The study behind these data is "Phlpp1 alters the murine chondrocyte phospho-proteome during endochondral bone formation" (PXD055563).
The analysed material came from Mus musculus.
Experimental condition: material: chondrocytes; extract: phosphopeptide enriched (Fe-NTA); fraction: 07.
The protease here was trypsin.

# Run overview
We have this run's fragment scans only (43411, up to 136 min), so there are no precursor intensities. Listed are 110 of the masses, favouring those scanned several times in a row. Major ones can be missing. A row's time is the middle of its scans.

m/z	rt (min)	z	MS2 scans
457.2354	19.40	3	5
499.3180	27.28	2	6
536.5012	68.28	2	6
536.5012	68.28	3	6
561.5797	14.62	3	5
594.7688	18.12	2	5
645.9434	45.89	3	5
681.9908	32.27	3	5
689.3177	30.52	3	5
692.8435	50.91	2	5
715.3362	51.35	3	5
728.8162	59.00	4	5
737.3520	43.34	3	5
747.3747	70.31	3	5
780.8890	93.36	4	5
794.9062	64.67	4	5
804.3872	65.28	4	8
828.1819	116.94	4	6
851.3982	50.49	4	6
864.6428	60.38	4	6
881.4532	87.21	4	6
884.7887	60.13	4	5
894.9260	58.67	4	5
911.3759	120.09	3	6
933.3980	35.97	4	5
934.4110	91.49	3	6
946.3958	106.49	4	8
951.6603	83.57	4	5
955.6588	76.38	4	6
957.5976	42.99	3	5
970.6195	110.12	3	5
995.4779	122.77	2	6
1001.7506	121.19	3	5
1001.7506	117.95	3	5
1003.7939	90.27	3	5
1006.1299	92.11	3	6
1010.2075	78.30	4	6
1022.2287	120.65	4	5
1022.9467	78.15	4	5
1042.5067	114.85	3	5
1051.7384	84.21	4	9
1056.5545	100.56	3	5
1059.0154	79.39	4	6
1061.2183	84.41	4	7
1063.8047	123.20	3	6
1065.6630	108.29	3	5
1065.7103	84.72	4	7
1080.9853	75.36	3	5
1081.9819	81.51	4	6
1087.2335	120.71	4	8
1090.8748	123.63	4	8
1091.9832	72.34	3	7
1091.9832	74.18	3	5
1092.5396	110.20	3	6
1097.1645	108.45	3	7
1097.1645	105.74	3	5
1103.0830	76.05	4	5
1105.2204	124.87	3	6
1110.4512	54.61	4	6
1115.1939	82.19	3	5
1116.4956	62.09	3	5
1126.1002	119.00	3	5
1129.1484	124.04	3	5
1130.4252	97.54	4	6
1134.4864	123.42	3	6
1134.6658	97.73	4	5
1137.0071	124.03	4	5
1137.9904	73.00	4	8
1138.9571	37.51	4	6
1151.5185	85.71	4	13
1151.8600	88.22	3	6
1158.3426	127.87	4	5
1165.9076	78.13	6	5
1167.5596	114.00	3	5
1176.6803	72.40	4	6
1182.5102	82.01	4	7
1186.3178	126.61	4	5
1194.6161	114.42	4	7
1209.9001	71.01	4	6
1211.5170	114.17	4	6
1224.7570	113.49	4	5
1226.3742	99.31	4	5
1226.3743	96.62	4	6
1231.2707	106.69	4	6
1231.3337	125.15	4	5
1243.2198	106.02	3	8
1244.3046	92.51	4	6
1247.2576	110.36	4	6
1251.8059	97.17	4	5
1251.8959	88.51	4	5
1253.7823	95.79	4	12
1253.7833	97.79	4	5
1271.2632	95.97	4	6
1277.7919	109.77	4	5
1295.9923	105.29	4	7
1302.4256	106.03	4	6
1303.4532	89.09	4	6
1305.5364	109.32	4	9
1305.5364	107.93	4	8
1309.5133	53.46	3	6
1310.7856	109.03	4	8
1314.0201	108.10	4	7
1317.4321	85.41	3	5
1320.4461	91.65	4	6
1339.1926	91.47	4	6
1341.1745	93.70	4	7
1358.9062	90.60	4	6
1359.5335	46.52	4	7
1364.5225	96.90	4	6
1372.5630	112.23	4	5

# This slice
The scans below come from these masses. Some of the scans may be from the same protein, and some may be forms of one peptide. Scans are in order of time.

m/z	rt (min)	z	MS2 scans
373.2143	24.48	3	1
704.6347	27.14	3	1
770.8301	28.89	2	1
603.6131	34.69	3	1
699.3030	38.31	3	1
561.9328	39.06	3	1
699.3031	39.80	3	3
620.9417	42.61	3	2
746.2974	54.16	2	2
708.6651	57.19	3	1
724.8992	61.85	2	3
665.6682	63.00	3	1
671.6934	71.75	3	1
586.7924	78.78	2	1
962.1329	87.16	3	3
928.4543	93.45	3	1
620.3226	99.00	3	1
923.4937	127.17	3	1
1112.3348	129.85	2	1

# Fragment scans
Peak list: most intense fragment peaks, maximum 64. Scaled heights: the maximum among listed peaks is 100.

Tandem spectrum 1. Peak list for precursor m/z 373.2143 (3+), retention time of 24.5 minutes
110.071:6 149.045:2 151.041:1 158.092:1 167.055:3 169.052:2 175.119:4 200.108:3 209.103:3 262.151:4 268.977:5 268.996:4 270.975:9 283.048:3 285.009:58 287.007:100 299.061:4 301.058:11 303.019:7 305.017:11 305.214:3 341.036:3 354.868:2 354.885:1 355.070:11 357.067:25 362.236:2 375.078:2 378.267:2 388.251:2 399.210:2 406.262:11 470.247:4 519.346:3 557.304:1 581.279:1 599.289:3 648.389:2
Peak assignments: 175.119 = y1 +R; 262.151 = y2 +S; 399.210 = y3 +H; 200.108 = y3(2+); 470.247 = y4 +A; 599.289 = y5 +E; 406.262 = b1 +[+304.2071]-T; 519.346 = b2 +I; 648.389 = b3 +E; 158.092 = y1-NH3; 581.279 = y5-H2O; 378.267 = a1; 110.071 = imm. H; 305.214 = whole tag
Proposed sequence: [+304.2071]-TIEAHSR - very likely
Source protein: Dihydropyrimidinase-related protein 2 (Dpysl2, O08553)

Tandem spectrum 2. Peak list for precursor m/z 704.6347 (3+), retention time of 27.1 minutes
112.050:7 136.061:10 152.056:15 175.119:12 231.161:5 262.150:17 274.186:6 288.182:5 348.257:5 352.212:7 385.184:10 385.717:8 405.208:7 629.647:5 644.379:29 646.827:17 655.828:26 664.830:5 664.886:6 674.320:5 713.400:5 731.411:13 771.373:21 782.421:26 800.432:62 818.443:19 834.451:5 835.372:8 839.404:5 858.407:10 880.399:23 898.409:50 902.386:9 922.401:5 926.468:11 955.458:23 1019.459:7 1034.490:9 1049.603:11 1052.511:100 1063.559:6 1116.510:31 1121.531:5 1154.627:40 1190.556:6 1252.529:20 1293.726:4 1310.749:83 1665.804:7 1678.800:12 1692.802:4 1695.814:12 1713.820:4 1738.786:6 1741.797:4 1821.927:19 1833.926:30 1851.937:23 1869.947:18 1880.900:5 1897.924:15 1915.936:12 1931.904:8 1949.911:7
Peak assignments: 175.119 = y1 +R; 835.372 = y7; 922.401 = y8 +S; 1019.459 = y9 +P; 1116.510 = y10 +P; 231.161 = b1(2+) +[+304.2071]-R; 288.182 = b2(2+) +N; 674.320 = y6-CH4SO; 771.373 = y7-CH4SO; 858.407 = y8-CH4SO; 955.458 = y9-CH4SO; 1052.511 = y10-CH4SO; 644.379 = b3-H2O; 731.411 = b4-H3PO4; 898.409 = b5-H3PO4
Proposed sequence: [+304.2071]-RNSS[+79.9663]S[+79.9663]PPSPSSM[+15.9949]NQR - toss-up; [+304.2071]-RNS[+79.9663]SS[+79.9663]PPSPSSM[+15.9949]NQR - toss-up
Positional isomers that this scan does not fully resolve.
Source protein: Interferon regulatory factor 2-binding protein 2 (Irf2bp2, E9Q1P8)

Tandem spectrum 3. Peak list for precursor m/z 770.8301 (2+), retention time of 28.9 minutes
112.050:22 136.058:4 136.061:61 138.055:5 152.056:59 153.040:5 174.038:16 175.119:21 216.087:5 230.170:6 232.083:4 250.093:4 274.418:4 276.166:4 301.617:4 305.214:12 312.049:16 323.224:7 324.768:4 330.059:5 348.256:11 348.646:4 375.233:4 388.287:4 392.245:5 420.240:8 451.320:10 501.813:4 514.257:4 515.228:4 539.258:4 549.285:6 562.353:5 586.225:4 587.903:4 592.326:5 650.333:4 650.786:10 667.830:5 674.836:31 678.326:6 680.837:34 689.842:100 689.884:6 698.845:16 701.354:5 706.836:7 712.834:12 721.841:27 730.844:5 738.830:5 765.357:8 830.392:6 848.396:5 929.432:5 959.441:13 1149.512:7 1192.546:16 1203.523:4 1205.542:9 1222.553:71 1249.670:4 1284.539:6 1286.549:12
Peak assignments: 175.119 = y1 +R; 276.166 = y2 +T; 375.233 = y3 +V; 420.240 = b1 +[+304.2071]-D; 549.285 = b2 +E; 678.326 = b3 +E; 765.357 = y7-H3PO4; 392.245 = a1; 650.333 = a3; 721.841 = precursor-H3PO4(2+); 738.830 = precursor-CH4SO(2+); 305.214 = whole tag
Proposed sequence: [+304.2071]-DEES[+79.9663]M[+15.9949]SSVTR - toss-up; [+304.2071]-DEESM[+15.9949]S[+79.9663]SVTR - long shot; [+304.2071]-DEESM[+15.9949]SS[+79.9663]VTR - long shot
Positional isomers that this scan does not fully resolve.
Source protein: Serine/threonine-protein kinase RIO2 (Riok2, Q9CQS5)

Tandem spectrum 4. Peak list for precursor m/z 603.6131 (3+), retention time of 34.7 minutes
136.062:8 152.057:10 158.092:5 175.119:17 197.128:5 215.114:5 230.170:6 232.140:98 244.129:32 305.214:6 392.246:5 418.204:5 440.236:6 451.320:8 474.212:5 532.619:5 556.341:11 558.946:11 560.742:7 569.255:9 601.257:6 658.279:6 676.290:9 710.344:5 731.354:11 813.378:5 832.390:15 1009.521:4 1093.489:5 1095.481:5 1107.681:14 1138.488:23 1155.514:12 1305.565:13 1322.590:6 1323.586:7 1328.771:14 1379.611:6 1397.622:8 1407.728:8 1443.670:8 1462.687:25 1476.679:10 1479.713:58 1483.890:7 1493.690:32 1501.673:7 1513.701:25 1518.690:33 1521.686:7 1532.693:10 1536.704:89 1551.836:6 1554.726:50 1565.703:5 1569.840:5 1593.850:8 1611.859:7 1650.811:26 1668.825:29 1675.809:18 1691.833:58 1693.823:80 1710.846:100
Peak assignments: 175.119 = y1 +R; 232.140 = y2 +G; 418.204 = y4 +AD; 676.290 = y6 +EE; 832.390 = y7 +R; 474.212 = y8(2+) +D; 392.246 = b1 +[+304.2071]-S; 158.092 = y1-NH3; 215.114 = y2-NH3; 658.279 = y6-H2O; 440.236 = b5-H3PO4(2+); 1479.713 = b10-H3PO4; 305.214 = whole tag
Proposed sequence: [+304.2071]-SFS[+79.9663]RDREEADGR - very likely; [+304.2071]-S[+79.9663]FSRDREEADGR - long shot
Positional isomers that this scan does not fully resolve.
Source protein: Leiomodin-1 (Lmod1, Q8BVA4)

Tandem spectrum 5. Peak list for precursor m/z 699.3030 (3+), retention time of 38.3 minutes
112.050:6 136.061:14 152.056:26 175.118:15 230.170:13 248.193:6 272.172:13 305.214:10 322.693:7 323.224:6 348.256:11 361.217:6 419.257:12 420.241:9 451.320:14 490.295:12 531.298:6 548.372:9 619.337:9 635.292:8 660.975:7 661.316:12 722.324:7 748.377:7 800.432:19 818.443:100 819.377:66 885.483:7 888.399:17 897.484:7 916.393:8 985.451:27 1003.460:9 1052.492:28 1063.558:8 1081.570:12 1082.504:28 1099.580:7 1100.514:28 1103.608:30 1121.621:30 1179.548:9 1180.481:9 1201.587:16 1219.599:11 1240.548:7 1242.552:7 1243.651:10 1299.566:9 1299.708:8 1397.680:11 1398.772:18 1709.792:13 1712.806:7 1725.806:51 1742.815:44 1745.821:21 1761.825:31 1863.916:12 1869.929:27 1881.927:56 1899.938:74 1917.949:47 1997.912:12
Peak assignments: 175.118 = y1 +R; 635.292 = y5; 722.324 = y6 +S; 819.377 = y7 +P; 1180.481 = y10 +PPS[+79.9663]; 888.399 = y8-H3PO4; 985.451 = y9-H3PO4; 1082.504 = y10-H3PO4; 322.693 = b3-H3PO4(2+); 818.443 = b5-H3PO4; 1179.548 = b8-H3PO4; 305.214 = whole tag
Proposed sequence: [+304.2071]-RNS[+79.9663]SSPPS[+79.9663]PSSMNQR - toss-up; [+304.2071]-RNSSS[+79.9663]PPS[+79.9663]PSSMNQR - toss-up
Positional isomers that this scan does not fully resolve.
Source protein: Interferon regulatory factor 2-binding protein 2 (Irf2bp2, E9Q1P8)

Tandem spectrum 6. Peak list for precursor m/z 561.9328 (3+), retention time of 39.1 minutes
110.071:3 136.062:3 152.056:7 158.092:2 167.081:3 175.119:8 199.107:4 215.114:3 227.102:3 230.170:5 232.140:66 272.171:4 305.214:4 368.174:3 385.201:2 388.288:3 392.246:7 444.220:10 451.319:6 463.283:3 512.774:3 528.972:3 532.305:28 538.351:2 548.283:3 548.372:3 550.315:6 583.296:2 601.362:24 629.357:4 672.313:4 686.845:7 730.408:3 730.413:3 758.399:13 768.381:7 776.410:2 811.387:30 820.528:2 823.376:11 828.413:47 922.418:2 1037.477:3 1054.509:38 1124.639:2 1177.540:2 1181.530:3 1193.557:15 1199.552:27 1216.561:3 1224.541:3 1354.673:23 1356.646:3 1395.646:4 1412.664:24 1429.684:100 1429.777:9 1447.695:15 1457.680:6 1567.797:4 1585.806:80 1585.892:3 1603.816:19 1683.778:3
Peak assignments: 175.119 = y1 +R; 232.140 = y2 +G; 444.220 = y4 +PD; 828.413 = y7 +PMR; 1054.509 = y9 +PE; 392.246 = b1 +[+304.2071]-S; 463.283 = b2 +A; 158.092 = y1-NH3; 215.114 = y2-NH3; 583.296 = y5-NH3; 811.387 = y7-NH3; 1037.477 = y9-NH3; 532.305 = b3-H3PO4; 629.357 = b4-H3PO4; 758.399 = b5-H3PO4; 1354.673 = b10-H3PO4; 1683.778 = precursor; 385.201 = internal PMR; 305.214 = whole tag
Proposed sequence: [+304.2071]-SAS[+79.9663]PEPMRPDGR - near certain
Source protein: Isoform Alpha of Nectin-2 (Nectin2, P32507-2) (or a close relative)

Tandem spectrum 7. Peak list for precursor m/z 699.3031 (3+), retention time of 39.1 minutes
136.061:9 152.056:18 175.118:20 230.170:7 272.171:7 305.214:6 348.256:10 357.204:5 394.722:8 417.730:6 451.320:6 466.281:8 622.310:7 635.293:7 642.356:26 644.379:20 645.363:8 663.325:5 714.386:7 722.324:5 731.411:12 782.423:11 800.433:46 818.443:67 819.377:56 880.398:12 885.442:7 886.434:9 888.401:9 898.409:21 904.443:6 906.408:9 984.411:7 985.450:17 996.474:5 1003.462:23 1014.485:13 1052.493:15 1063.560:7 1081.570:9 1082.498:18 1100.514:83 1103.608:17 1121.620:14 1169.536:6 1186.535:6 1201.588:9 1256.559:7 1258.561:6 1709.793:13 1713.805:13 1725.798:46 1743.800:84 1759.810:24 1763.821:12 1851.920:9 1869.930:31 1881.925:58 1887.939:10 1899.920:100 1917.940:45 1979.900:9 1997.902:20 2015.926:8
Peak assignments: 175.118 = y1 +R; 635.293 = y5; 722.324 = y6 +S; 819.377 = y7 +P; 906.408 = y8 +S; 1003.462 = y9 +P; 1100.514 = y10 +P; 888.401 = y8-H2O; 985.450 = y9-H2O; 1082.498 = y10-H2O; 1169.536 = y11-H3PO4; 644.379 = b3-H2O; 645.363 = b3-NH3; 731.411 = b4-H3PO4; 898.409 = b5-H3PO4; 305.214 = whole tag
Proposed sequence: [+304.2071]-RNSS[+79.9663]S[+79.9663]PPSPSSMNQR - likely; [+304.2071]-RNS[+79.9663]SS[+79.9663]PPSPSSMNQR - long shot
Positional isomers that this scan does not fully resolve.
Source protein: Interferon regulatory factor 2-binding protein 2 (Irf2bp2, E9Q1P8)

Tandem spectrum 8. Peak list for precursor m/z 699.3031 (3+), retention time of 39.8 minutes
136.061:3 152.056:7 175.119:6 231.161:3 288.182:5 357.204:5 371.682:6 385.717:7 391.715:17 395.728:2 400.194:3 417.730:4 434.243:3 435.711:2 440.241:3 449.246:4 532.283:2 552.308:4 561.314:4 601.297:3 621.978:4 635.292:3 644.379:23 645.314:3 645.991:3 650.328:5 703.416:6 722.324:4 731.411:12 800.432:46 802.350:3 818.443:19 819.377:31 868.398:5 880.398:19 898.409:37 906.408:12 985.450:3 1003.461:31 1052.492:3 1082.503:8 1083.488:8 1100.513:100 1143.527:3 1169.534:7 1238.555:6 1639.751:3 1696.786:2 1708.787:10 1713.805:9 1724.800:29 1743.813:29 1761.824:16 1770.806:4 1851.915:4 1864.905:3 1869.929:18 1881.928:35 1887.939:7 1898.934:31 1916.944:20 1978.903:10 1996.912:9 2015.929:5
Peak assignments: 175.119 = y1 +R; 635.292 = y5; 722.324 = y6 +S; 819.377 = y7 +P; 906.408 = y8 +S; 1003.461 = y9 +P; 1100.513 = y10 +P; 231.161 = b1(2+) +[+304.2071]-R; 288.182 = b2(2+) +N; 371.682 = b3(2+) +S[+79.9663]; 400.194 = y3-NH3; 802.350 = y7-NH3; 985.450 = y9-H2O; 1082.503 = y10-H2O; 1083.488 = y10-NH3; 1169.534 = y11-H3PO4; 644.379 = b3-H3PO4; 731.411 = b4-H3PO4; 898.409 = b5-H3PO4
Proposed sequence: [+304.2071]-RNS[+79.9663]SS[+79.9663]PPSPSSMNQR - very likely; [+304.2071]-RNSS[+79.9663]S[+79.9663]PPSPSSMNQR - long shot
Positional isomers that this scan does not fully resolve.
Source protein: Interferon regulatory factor 2-binding protein 2 (Irf2bp2, E9Q1P8)

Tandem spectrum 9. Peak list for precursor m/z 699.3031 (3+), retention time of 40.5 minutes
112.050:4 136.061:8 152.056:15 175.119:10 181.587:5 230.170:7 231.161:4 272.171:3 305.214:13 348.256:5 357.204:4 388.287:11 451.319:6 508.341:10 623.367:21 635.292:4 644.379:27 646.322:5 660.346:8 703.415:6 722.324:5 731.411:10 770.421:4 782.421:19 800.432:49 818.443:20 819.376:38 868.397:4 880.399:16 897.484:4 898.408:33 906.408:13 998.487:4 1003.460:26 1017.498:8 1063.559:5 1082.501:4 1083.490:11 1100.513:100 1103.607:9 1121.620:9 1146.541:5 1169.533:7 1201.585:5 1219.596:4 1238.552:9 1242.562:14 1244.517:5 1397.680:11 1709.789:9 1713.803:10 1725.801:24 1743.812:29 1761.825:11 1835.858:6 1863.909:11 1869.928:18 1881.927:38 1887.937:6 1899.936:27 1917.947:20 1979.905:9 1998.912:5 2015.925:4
Peak assignments: 175.119 = y1 +R; 635.292 = y5; 722.324 = y6 +S; 819.376 = y7 +P; 906.408 = y8 +S; 1003.460 = y9 +P; 1100.513 = y10 +P; 231.161 = b1(2+) +[+304.2071]-R; 1082.501 = y10-H2O; 1083.490 = y10-NH3; 1169.533 = y11-H3PO4; 644.379 = b3-H3PO4; 731.411 = b4-H3PO4; 898.408 = b5-H3PO4; 305.214 = whole tag
Proposed sequence: [+304.2071]-RNS[+79.9663]SS[+79.9663]PPSPSSMNQR - toss-up; [+304.2071]-RNSS[+79.9663]S[+79.9663]PPSPSSMNQR - toss-up
Positional isomers that this scan does not fully resolve.
Source protein: Interferon regulatory factor 2-binding protein 2 (Irf2bp2, E9Q1P8)

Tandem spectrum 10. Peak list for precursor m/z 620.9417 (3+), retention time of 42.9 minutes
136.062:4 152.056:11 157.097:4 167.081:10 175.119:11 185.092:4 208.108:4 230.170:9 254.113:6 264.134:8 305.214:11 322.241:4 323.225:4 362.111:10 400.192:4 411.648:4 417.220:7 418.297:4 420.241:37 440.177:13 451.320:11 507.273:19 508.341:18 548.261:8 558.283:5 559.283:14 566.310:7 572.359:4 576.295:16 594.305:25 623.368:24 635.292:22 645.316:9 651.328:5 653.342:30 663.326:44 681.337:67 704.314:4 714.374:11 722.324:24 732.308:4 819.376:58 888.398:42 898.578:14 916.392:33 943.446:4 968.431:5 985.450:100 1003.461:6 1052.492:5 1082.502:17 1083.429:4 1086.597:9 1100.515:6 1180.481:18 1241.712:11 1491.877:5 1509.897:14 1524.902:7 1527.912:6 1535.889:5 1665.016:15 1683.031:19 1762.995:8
Compared with scan 8, the neutral mass is about 235.08 Da lighter. Recurring here: scan 8's y1, y5, y6, y7, y9 and y10.
Peak assignments: 175.119 = y1 +R; 417.220 = y3 +NQ; 548.261 = y4 +M; 635.292 = y5 +S; 722.324 = y6 +S; 819.376 = y7 +P; 1003.461 = y9 +PS; 1100.515 = y10 +P; 420.241 = b1 +[+304.2071]-N[+0.9840]; 400.192 = y3-NH3; 704.314 = y6-H2O; 888.398 = y8-H2O; 985.450 = y9-H2O; 1082.502 = y10-H2O; 576.295 = b3-H3PO4; 663.326 = b4-H3PO4; 157.097 = internal SP-CO; 167.081 = internal SP-H2O; 185.092 = internal SP; 305.214 = whole tag
Proposed sequence: [+304.2071]-N[+0.9840]S[+79.9663]SSPPSPSSMNQR - very likely
Source protein: Interferon regulatory factor 2-binding protein 2 (Irf2bp2, E9Q1P8)

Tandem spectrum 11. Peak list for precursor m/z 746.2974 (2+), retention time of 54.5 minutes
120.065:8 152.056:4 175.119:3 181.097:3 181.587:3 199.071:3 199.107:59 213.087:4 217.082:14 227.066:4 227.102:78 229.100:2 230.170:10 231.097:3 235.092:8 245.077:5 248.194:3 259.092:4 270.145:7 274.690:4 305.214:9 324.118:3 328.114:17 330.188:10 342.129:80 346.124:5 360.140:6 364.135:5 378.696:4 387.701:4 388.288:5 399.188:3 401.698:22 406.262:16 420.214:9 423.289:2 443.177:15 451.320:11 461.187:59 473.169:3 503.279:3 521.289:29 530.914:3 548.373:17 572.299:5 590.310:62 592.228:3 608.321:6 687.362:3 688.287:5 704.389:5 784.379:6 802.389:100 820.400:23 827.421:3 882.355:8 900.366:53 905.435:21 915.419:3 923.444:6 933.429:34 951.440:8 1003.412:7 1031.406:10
Peak assignments: 120.065 = y1 +T; 235.092 = y2 +D; 364.135 = y3 +E; 461.187 = y4 +P; 592.228 = y5 +M; 406.262 = b1 +[+304.2071]-T; 521.289 = b2 +D; 688.287 = b3 +S[+79.9663]; 900.366 = b5 +PD; 1031.406 = b6 +M; 217.082 = y2-H2O; 346.124 = y3-H2O; 443.177 = y4-H2O; 503.279 = b2-H2O; 590.310 = b3-H3PO4; 687.362 = b4-H3PO4; 802.389 = b5-H3PO4; 882.355 = b5-H2O; 933.429 = b6-H3PO4; 1003.412 = a6; 199.107 = internal PE-CO; 213.087 = internal PD; 227.066 = internal ED-H2O; 227.102 = internal PE; 229.100 = internal MP; 245.077 = internal ED; 324.118 = internal PED-H2O; 342.129 = internal PED; 473.169 = internal DMPE; 305.214 = whole tag
Proposed sequence: [+304.2071]-TDS[+79.9663]PDMPEDT - near certain
Source protein: DET1- and DDB1-associated protein 1 (Dda1, Q9D9Z5)

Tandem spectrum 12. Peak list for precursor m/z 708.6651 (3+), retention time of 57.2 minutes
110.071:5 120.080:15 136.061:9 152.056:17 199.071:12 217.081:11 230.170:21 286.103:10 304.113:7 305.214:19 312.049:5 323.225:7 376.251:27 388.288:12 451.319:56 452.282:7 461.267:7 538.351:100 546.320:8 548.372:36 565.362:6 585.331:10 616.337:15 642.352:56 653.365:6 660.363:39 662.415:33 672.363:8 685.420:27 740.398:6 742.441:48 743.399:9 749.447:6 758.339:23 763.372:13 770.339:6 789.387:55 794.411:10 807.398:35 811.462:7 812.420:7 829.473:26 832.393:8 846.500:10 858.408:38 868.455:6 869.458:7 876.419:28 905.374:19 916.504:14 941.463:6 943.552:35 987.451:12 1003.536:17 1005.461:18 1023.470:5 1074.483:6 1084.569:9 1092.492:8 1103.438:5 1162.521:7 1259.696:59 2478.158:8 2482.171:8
Peak assignments: 451.319 = y1 +K[+304.2071]; 538.351 = y2 +S; 685.420 = y3 +F; 742.441 = y4 +G; 829.473 = y5 +S; 916.504 = y6 +S; 1003.536 = y7 +S; 376.251 = b1 +[+304.2071]-A; 758.339 = b5; 905.374 = b6 +M[+15.9949]; 811.462 = y5-H2O; 546.320 = b3-H3PO4; 660.363 = b5-H3PO4; 807.398 = b6-H3PO4; 1023.470 = b8-H3PO4; 1103.438 = b8-H2O; 199.071 = internal SE-H2O; 217.081 = internal SE; 286.103 = internal SES-H2O; 304.113 = internal SES; 120.080 = imm. F; 305.214 = whole tag
Proposed sequence: [+304.2071]-ATS[+79.9663]GGM[+15.9949]SESSSGFSK[+304.2071] - likely; [+304.2071]-AT[+79.9663]SGGM[+15.9949]SESSSGFSK[+304.2071] - long shot
Positional isomers that this scan does not fully resolve.
Source protein: Serine/threonine-protein kinase Chk1 (Chek1, O35280)

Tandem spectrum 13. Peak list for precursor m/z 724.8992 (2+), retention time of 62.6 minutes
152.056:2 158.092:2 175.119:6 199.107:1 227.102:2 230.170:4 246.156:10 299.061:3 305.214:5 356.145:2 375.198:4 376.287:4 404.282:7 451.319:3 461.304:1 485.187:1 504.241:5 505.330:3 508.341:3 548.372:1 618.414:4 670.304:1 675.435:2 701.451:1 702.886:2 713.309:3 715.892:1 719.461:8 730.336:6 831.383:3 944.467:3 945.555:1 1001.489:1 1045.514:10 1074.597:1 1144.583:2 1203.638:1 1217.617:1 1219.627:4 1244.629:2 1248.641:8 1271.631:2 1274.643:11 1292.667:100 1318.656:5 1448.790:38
Peak assignments: 175.119 = y1 +R; 246.156 = y2 +A; 375.198 = y3 +E; 504.241 = y4 +E; 730.336 = y6 +PE; 831.383 = y7 +T; 944.467 = y8 +L; 1045.514 = y9 +T; 404.282 = b1 +[+304.2071]-V; 505.330 = b2 +T; 618.414 = b3 +L; 719.461 = b4 +T; 945.555 = b6 +PE; 1074.597 = b7 +E; 1203.638 = b8 +E; 158.092 = y1-NH3; 713.309 = y6-NH3; 701.451 = b4-H2O; 376.287 = a1; 715.892 = precursor-H2O(2+); 1448.790 = precursor; 356.145 = internal PEE; 485.187 = internal PEEE; 305.214 = whole tag
Proposed sequence: [+304.2071]-VTLTPEEEAR - near certain
Source protein: L-lactate dehydrogenase A chain (Ldha, P06151)

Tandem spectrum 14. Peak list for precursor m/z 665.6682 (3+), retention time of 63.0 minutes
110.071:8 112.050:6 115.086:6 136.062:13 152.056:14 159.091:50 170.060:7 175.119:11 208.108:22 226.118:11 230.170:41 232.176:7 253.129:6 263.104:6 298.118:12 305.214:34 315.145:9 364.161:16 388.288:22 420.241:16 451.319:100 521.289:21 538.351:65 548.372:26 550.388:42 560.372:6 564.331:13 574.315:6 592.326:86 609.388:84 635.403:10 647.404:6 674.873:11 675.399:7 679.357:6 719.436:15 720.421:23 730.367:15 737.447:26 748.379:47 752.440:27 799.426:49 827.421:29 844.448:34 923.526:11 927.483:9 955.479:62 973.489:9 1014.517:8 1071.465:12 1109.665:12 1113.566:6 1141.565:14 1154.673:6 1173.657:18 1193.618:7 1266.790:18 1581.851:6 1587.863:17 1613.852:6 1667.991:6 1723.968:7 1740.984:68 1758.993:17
Peak assignments: 451.319 = y1 +K[+304.2071]; 538.351 = y2 +S; 609.388 = y3 +A; 737.447 = y4 +Q; 923.526 = y5 +W; 420.241 = b1 +[+304.2071]-D; 521.289 = b2 +T; 592.326 = b3 +A; 679.357 = b4 +S; 1071.465 = b7 +S[+79.9663]PQ; 719.436 = y4-H2O; 720.421 = y4-NH3; 574.315 = b3-H2O; 748.379 = b5-H3PO4; 973.489 = b7-H3PO4; 564.331 = a3; 226.118 = internal PQ; 315.145 = internal QW; 159.091 = imm. W; 305.214 = whole tag
Proposed sequence: [+304.2071]-DTASS[+79.9663]PQWQASK[+304.2071] isolated at M+1 - near certain
Source protein: Fas-binding factor 1 (Fbf1, A2A870)

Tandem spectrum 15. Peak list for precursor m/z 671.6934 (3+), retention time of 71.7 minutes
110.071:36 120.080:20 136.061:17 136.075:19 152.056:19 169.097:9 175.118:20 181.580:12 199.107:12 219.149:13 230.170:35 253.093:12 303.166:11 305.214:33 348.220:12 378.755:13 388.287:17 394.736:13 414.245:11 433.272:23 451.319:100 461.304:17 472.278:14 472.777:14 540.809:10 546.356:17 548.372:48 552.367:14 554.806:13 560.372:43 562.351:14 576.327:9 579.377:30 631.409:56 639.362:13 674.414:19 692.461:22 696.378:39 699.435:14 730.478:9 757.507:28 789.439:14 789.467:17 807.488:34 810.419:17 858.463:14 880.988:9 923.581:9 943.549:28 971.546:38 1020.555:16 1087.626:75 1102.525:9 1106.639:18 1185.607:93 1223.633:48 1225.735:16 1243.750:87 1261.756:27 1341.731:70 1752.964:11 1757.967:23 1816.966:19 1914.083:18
Peak assignments: 451.319 = y1 +K[+304.2071]; 579.377 = y2 +Q; 692.461 = y3 +L; 807.488 = y4 +D; 472.777 = y5(2+) +H; 433.272 = b1 +[+304.2071]-Q; 546.356 = b2 +L; 674.414 = b3 +Q; 789.439 = b4 +D; 562.351 = y2-NH3; 858.463 = b5-H3PO4; 971.546 = b6-H3PO4; 554.806 = b7-H3PO4(2+); 1223.633 = b8-H3PO4; 110.071 = imm. H; 305.214 = whole tag
Proposed sequence: [+304.2071]-QLQDS[+79.9663]LHDLQK[+304.2071] - near certain
Source protein: Ankycorbin (Rai14, Q9EP71)

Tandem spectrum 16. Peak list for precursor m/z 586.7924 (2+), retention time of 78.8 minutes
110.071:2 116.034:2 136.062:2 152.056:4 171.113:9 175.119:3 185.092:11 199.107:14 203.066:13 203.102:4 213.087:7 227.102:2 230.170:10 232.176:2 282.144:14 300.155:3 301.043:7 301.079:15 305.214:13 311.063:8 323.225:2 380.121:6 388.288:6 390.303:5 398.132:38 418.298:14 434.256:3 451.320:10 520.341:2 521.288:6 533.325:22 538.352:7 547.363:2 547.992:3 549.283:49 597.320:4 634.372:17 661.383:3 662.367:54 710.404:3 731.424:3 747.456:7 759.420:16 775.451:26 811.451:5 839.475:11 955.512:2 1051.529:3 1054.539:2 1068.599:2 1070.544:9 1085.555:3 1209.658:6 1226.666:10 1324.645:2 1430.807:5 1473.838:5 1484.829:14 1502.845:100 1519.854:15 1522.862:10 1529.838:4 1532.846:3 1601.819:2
Peak assignments: 301.079 = y2 +TT[+79.9663]; 398.132 = y3 +P; 549.283 = b2 +[+304.2071]-DE; 662.367 = b3 +I; 775.451 = b4 +L; 203.102 = y2-H3PO4; 300.155 = y3-H3PO4; 380.121 = y3-H2O; 521.288 = a2; 634.372 = a3; 747.456 = a4; 305.214 = whole tag
Proposed sequence: [+304.2071]-DEILPTT[+79.9663] - toss-up; [+304.2071]-DEILPT[+79.9663]T - toss-up
Positional isomers that this scan does not fully resolve.
Source protein: Small ribosomal subunit protein uS3 (Rps3, P62908)

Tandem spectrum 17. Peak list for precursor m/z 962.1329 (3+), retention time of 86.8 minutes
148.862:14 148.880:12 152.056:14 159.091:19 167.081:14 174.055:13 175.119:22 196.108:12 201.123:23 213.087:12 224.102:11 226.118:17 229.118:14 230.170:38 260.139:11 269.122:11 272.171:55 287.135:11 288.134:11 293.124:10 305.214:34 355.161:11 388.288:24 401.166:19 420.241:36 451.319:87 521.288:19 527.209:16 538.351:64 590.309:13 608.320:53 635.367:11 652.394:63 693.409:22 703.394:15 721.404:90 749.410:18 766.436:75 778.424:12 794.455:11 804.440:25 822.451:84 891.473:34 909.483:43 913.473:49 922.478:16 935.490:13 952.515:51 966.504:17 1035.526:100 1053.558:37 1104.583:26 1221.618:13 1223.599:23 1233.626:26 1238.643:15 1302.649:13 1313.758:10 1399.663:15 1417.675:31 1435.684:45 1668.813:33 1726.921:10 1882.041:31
Peak assignments: 451.319 = y1 +K[+304.2071]; 538.351 = y2 +S; 652.394 = y3 +N; 766.436 = y4 +N; 952.515 = y5 +W; 1053.558 = y6 +T; 1238.643 = y8 +GQ; 420.241 = b1 +[+304.2071]-D; 521.288 = b2 +T; 608.320 = b3 +S; 721.404 = b4 +L; 822.451 = b5 +T; 909.483 = b6 +S; 966.504 = b7 +G; 635.367 = y3-NH3; 749.410 = y4-NH3; 935.490 = y5-NH3; 1221.618 = y8-NH3; 590.309 = b3-H2O; 703.394 = b4-H2O; 804.440 = b5-H2O; 891.473 = b6-H2O; 1035.526 = b8-H3PO4; 1233.626 = b10-H3PO4; 1435.684 = b12-H3PO4; 693.409 = a4; 794.455 = a5; 201.123 = internal SL; 229.118 = internal DL; 260.139 = internal TW-CO; 269.122 = internal GQT-H2O; 287.135 = internal GQT; 288.134 = internal TW; 401.166 = internal PTSD; 159.091 = imm. W; 305.214 = whole tag
Proposed sequence: [+304.2071]-DTSLTSGS[+79.9663]PTSDLGQTWNNSK[+304.2071] - very likely
Source protein: Protein prune homolog 2 (Prune2, Q52KR3)

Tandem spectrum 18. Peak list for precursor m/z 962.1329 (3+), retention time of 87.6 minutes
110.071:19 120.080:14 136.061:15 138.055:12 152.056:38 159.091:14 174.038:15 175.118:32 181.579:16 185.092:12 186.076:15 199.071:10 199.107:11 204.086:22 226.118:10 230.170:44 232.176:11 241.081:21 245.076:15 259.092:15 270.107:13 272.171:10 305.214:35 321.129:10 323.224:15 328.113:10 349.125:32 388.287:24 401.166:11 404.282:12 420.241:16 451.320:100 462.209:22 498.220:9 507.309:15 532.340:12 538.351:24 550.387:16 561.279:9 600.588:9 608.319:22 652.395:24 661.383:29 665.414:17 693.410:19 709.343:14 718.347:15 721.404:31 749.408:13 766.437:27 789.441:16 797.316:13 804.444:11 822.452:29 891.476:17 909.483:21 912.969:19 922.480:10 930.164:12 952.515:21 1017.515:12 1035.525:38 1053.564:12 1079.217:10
The same precursor as scan 17. The peaks in common include that scan's b5, b6, y1, y2, y3, y4, y5 and y6.
Peak assignments: 451.320 = y1 +K[+304.2071]; 538.351 = y2 +S; 652.395 = y3 +N; 766.437 = y4 +N; 952.515 = y5 +W; 1053.564 = y6 +T; 420.241 = b1 +[+304.2071]-D; 608.319 = b3 +TS; 721.404 = b4 +L; 822.452 = b5 +T; 909.483 = b6 +S; 749.408 = y4-NH3; 804.444 = b5-H2O; 891.476 = b6-H2O; 1035.525 = b8-H3PO4; 693.410 = a4; 401.166 = internal PTSD; 159.091 = imm. W; 305.214 = whole tag
Proposed sequence: [+304.2071]-DTSLTSGS[+79.9663]PTSDLGQTWNNSK[+304.2071] - very likely
Source protein: Protein prune homolog 2 (Prune2, Q52KR3)

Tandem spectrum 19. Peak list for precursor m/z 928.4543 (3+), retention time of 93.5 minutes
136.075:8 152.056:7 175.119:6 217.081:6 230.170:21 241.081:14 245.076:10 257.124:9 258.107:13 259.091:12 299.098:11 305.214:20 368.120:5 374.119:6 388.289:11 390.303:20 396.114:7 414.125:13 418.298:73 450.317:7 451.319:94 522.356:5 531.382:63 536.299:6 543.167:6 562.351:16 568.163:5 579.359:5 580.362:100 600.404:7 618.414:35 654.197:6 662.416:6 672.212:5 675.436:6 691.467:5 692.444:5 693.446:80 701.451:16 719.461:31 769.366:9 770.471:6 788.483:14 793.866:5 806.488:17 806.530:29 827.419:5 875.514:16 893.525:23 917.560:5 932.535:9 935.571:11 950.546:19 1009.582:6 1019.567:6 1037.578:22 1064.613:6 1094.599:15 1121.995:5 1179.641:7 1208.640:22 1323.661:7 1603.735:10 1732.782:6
Peak assignments: 451.319 = y1 +K[+304.2071]; 580.362 = y2 +E; 693.446 = y3 +L; 806.530 = y4 +L; 935.571 = y5 +E; 1064.613 = y6 +E; 1179.641 = y7 +D; 418.298 = b1 +[+304.2071]-I; 531.382 = b2 +I; 618.414 = b3 +S; 719.461 = b4 +T; 806.488 = b5 +S; 893.525 = b6 +S; 950.546 = b7 +G; 1037.578 = b8 +S; 1094.599 = b9 +G; 1208.640 = b10 +N; 1323.661 = b11 +D; 562.351 = y2-H2O; 675.436 = y3-H2O; 917.560 = y5-H2O; 600.404 = b3-H2O; 701.451 = b4-H2O; 788.483 = b5-H2O; 875.514 = b6-H2O; 932.535 = b7-H2O; 1019.567 = b8-H2O; 390.303 = a1; 691.467 = a4; 1009.582 = a8; 217.081 = internal DE-CO; 241.081 = internal EE-H2O; 245.076 = internal DE; 259.091 = internal EE; 374.119 = internal DEE; 305.214 = whole tag
Proposed sequence: [+304.2071]-IISTSSGSGNDS[+79.9663]GGDEELLEK[+304.2071] - near certain
Source protein: Protein prune homolog 2 (Prune2, Q52KR3)

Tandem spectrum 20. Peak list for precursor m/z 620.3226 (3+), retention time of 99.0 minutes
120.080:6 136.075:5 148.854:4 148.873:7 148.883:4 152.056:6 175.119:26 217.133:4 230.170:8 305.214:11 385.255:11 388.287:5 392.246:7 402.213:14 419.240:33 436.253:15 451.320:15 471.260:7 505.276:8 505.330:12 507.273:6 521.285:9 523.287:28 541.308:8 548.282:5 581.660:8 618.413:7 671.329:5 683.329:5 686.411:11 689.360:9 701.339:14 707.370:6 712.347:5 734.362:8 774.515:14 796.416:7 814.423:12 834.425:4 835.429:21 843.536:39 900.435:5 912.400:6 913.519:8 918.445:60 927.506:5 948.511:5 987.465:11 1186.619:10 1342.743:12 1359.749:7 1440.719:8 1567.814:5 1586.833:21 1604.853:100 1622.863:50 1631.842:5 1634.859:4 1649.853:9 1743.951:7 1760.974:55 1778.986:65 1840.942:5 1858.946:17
Peak assignments: 175.119 = y1 +R; 419.240 = y3 +PF; 548.282 = y4 +E; 734.362 = y5 +W; 918.445 = y7 +PS; 392.246 = b1 +[+304.2071]-S; 505.330 = b2 +L; 618.413 = b3 +L; 774.515 = b4 +R; 471.260 = b5(2+) +S[+79.9663]; 1440.719 = b9; 402.213 = y3-NH3; 900.435 = y7-H2O; 987.465 = y8-H3PO4; 843.536 = b5-H3PO4; 1342.743 = b9-H3PO4; 712.347 = b9-NH3(2+); 1858.946 = precursor; 120.080 = imm. F; 305.214 = whole tag
Proposed sequence: [+304.2071]-SLLRS[+79.9663]PSWEPFR - near certain
Source protein: Heat shock protein beta-1 (Hspb1, P14602)

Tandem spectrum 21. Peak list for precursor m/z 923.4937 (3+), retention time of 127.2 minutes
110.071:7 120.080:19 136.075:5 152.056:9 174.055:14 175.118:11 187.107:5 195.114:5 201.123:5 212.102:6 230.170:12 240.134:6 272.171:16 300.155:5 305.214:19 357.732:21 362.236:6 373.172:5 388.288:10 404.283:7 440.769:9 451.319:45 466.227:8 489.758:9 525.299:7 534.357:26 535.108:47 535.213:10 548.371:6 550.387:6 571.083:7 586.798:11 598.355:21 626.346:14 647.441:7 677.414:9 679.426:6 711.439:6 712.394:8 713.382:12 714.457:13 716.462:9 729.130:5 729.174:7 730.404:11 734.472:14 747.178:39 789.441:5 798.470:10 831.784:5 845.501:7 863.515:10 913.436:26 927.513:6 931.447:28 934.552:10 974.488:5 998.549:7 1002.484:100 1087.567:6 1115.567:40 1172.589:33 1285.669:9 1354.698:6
Peak assignments: 451.319 = y1 +K[+304.2071]; 598.355 = y2 +M[+15.9949]; 711.439 = y3 +I; 798.470 = y4 +S; 927.513 = y5 +E; 998.549 = y6 +A; 362.236 = b1 +[+304.2071]-G; 525.299 = b2 +Y; 626.346 = b3 +T; 713.382 = b4 +S; 931.447 = b5 +W[+31.9898]; 1002.484 = b6 +A; 1115.567 = b7 +I; 1172.589 = b8 +G; 1285.669 = b9 +L; 534.357 = y2-CH4SO; 647.441 = y3-CH4SO; 734.472 = y4-CH4SO; 863.515 = y5-CH4SO; 934.552 = y6-CH4SO; 913.436 = b5-H2O; 1354.698 = b10-H2O; 974.488 = a6; 1087.567 = a7; 187.107 = internal SV; 201.123 = internal LS; 300.155 = internal ADL; 373.172 = internal SVAD; 136.075 = imm. Y; 305.214 = whole tag
Proposed sequence: [+304.2071]-GYTSW[+31.9898]AIGLSVADLAESIM[+15.9949]K[+304.2071] - very likely
Source protein: L-lactate dehydrogenase A chain (Ldha, P06151)

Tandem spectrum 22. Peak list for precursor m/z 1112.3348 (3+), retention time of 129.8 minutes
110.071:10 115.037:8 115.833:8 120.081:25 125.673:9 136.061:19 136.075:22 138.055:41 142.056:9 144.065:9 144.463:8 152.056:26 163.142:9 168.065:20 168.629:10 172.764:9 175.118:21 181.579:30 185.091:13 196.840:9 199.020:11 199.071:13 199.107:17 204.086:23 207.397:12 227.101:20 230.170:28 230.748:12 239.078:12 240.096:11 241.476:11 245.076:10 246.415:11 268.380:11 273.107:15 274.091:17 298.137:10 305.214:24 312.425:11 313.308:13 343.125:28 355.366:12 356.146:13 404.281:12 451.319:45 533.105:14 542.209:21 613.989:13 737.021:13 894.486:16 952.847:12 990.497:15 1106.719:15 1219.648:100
Peak assignments: -
Proposed sequence: not identified

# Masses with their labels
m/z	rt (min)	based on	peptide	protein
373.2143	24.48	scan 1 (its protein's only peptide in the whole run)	[+304.2071]-TIEAHSR	Dpysl2 (rests on one peptide)
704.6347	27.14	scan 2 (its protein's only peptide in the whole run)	[+304.2071]-RNSS[+79.9663]S[+79.9663]PPSPSSM[+15.9949]NQR (site uncertain)	Irf2bp2 (rests on one peptide)
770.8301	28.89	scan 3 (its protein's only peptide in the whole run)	[+304.2071]-DEES[+79.9663]M[+15.9949]SSVTR (site uncertain)	Riok2 (rests on one peptide)
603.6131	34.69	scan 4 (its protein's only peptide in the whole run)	[+304.2071]-SFS[+79.9663]RDREEADGR (site uncertain)	Lmod1 (rests on one peptide)
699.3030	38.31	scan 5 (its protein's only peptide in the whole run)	[+304.2071]-RNS[+79.9663]SSPPS[+79.9663]PSSMNQR (site uncertain)	Irf2bp2 (rests on one peptide)
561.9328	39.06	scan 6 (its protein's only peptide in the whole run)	[+304.2071]-SAS[+79.9663]PEPMRPDGR	Nectin2 (or a close relative) (rests on one peptide)
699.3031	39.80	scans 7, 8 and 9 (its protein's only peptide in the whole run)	[+304.2071]-RNS[+79.9663]SS[+79.9663]PPSPSSMNQR (site uncertain)	Irf2bp2 (rests on one peptide)
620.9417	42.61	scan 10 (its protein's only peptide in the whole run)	[+304.2071]-N[+0.9840]S[+79.9663]SSPPSPSSMNQR	Irf2bp2 (rests on one peptide)
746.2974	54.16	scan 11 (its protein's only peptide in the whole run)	[+304.2071]-TDS[+79.9663]PDMPEDT	Dda1 (rests on one peptide)
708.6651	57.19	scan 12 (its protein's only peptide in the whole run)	[+304.2071]-ATS[+79.9663]GGM[+15.9949]SESSSGFSK[+304.2071] (site uncertain)	Chek1 (rests on one peptide)
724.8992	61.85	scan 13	[+304.2071]-VTLTPEEEAR	Ldha
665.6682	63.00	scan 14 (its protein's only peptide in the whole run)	[+304.2071]-DTASS[+79.9663]PQWQASK[+304.2071] isolated at M+1	Fbf1 (rests on one peptide)
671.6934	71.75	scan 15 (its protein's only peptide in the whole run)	[+304.2071]-QLQDS[+79.9663]LHDLQK[+304.2071]	Rai14 (rests on one peptide)
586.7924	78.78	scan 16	[+304.2071]-DEILPTT[+79.9663] (site uncertain)	Rps3
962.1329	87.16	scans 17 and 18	[+304.2071]-DTSLTSGS[+79.9663]PTSDLGQTWNNSK[+304.2071]	Prune2
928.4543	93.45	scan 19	[+304.2071]-IISTSSGSGNDS[+79.9663]GGDEELLEK[+304.2071]	Prune2
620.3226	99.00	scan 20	[+304.2071]-SLLRS[+79.9663]PSWEPFR	Hspb1
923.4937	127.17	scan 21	[+304.2071]-GYTSW[+31.9898]AIGLSVADLAESIM[+15.9949]K[+304.2071]	Ldha
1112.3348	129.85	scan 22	unassigned	-

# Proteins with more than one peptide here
- Scans 2, 5, 7, 8, 9 and 10: 2 peptides of Interferon regulatory factor 2-binding protein 2 (Irf2bp2, E9Q1P8). These scans cover residues 436-450 of its 570 residues.
- Scans 13 and 21: 2 peptides of L-lactate dehydrogenase A chain (Ldha, P06151). These scans cover residues 246-265 and 306-315 of its 332 residues.
- Scans 17, 18 and 19: 2 peptides of Protein prune homolog 2 (Prune2, Q52KR3). These scans cover residues 871-891 and 1671-1691 of its 3084 residues.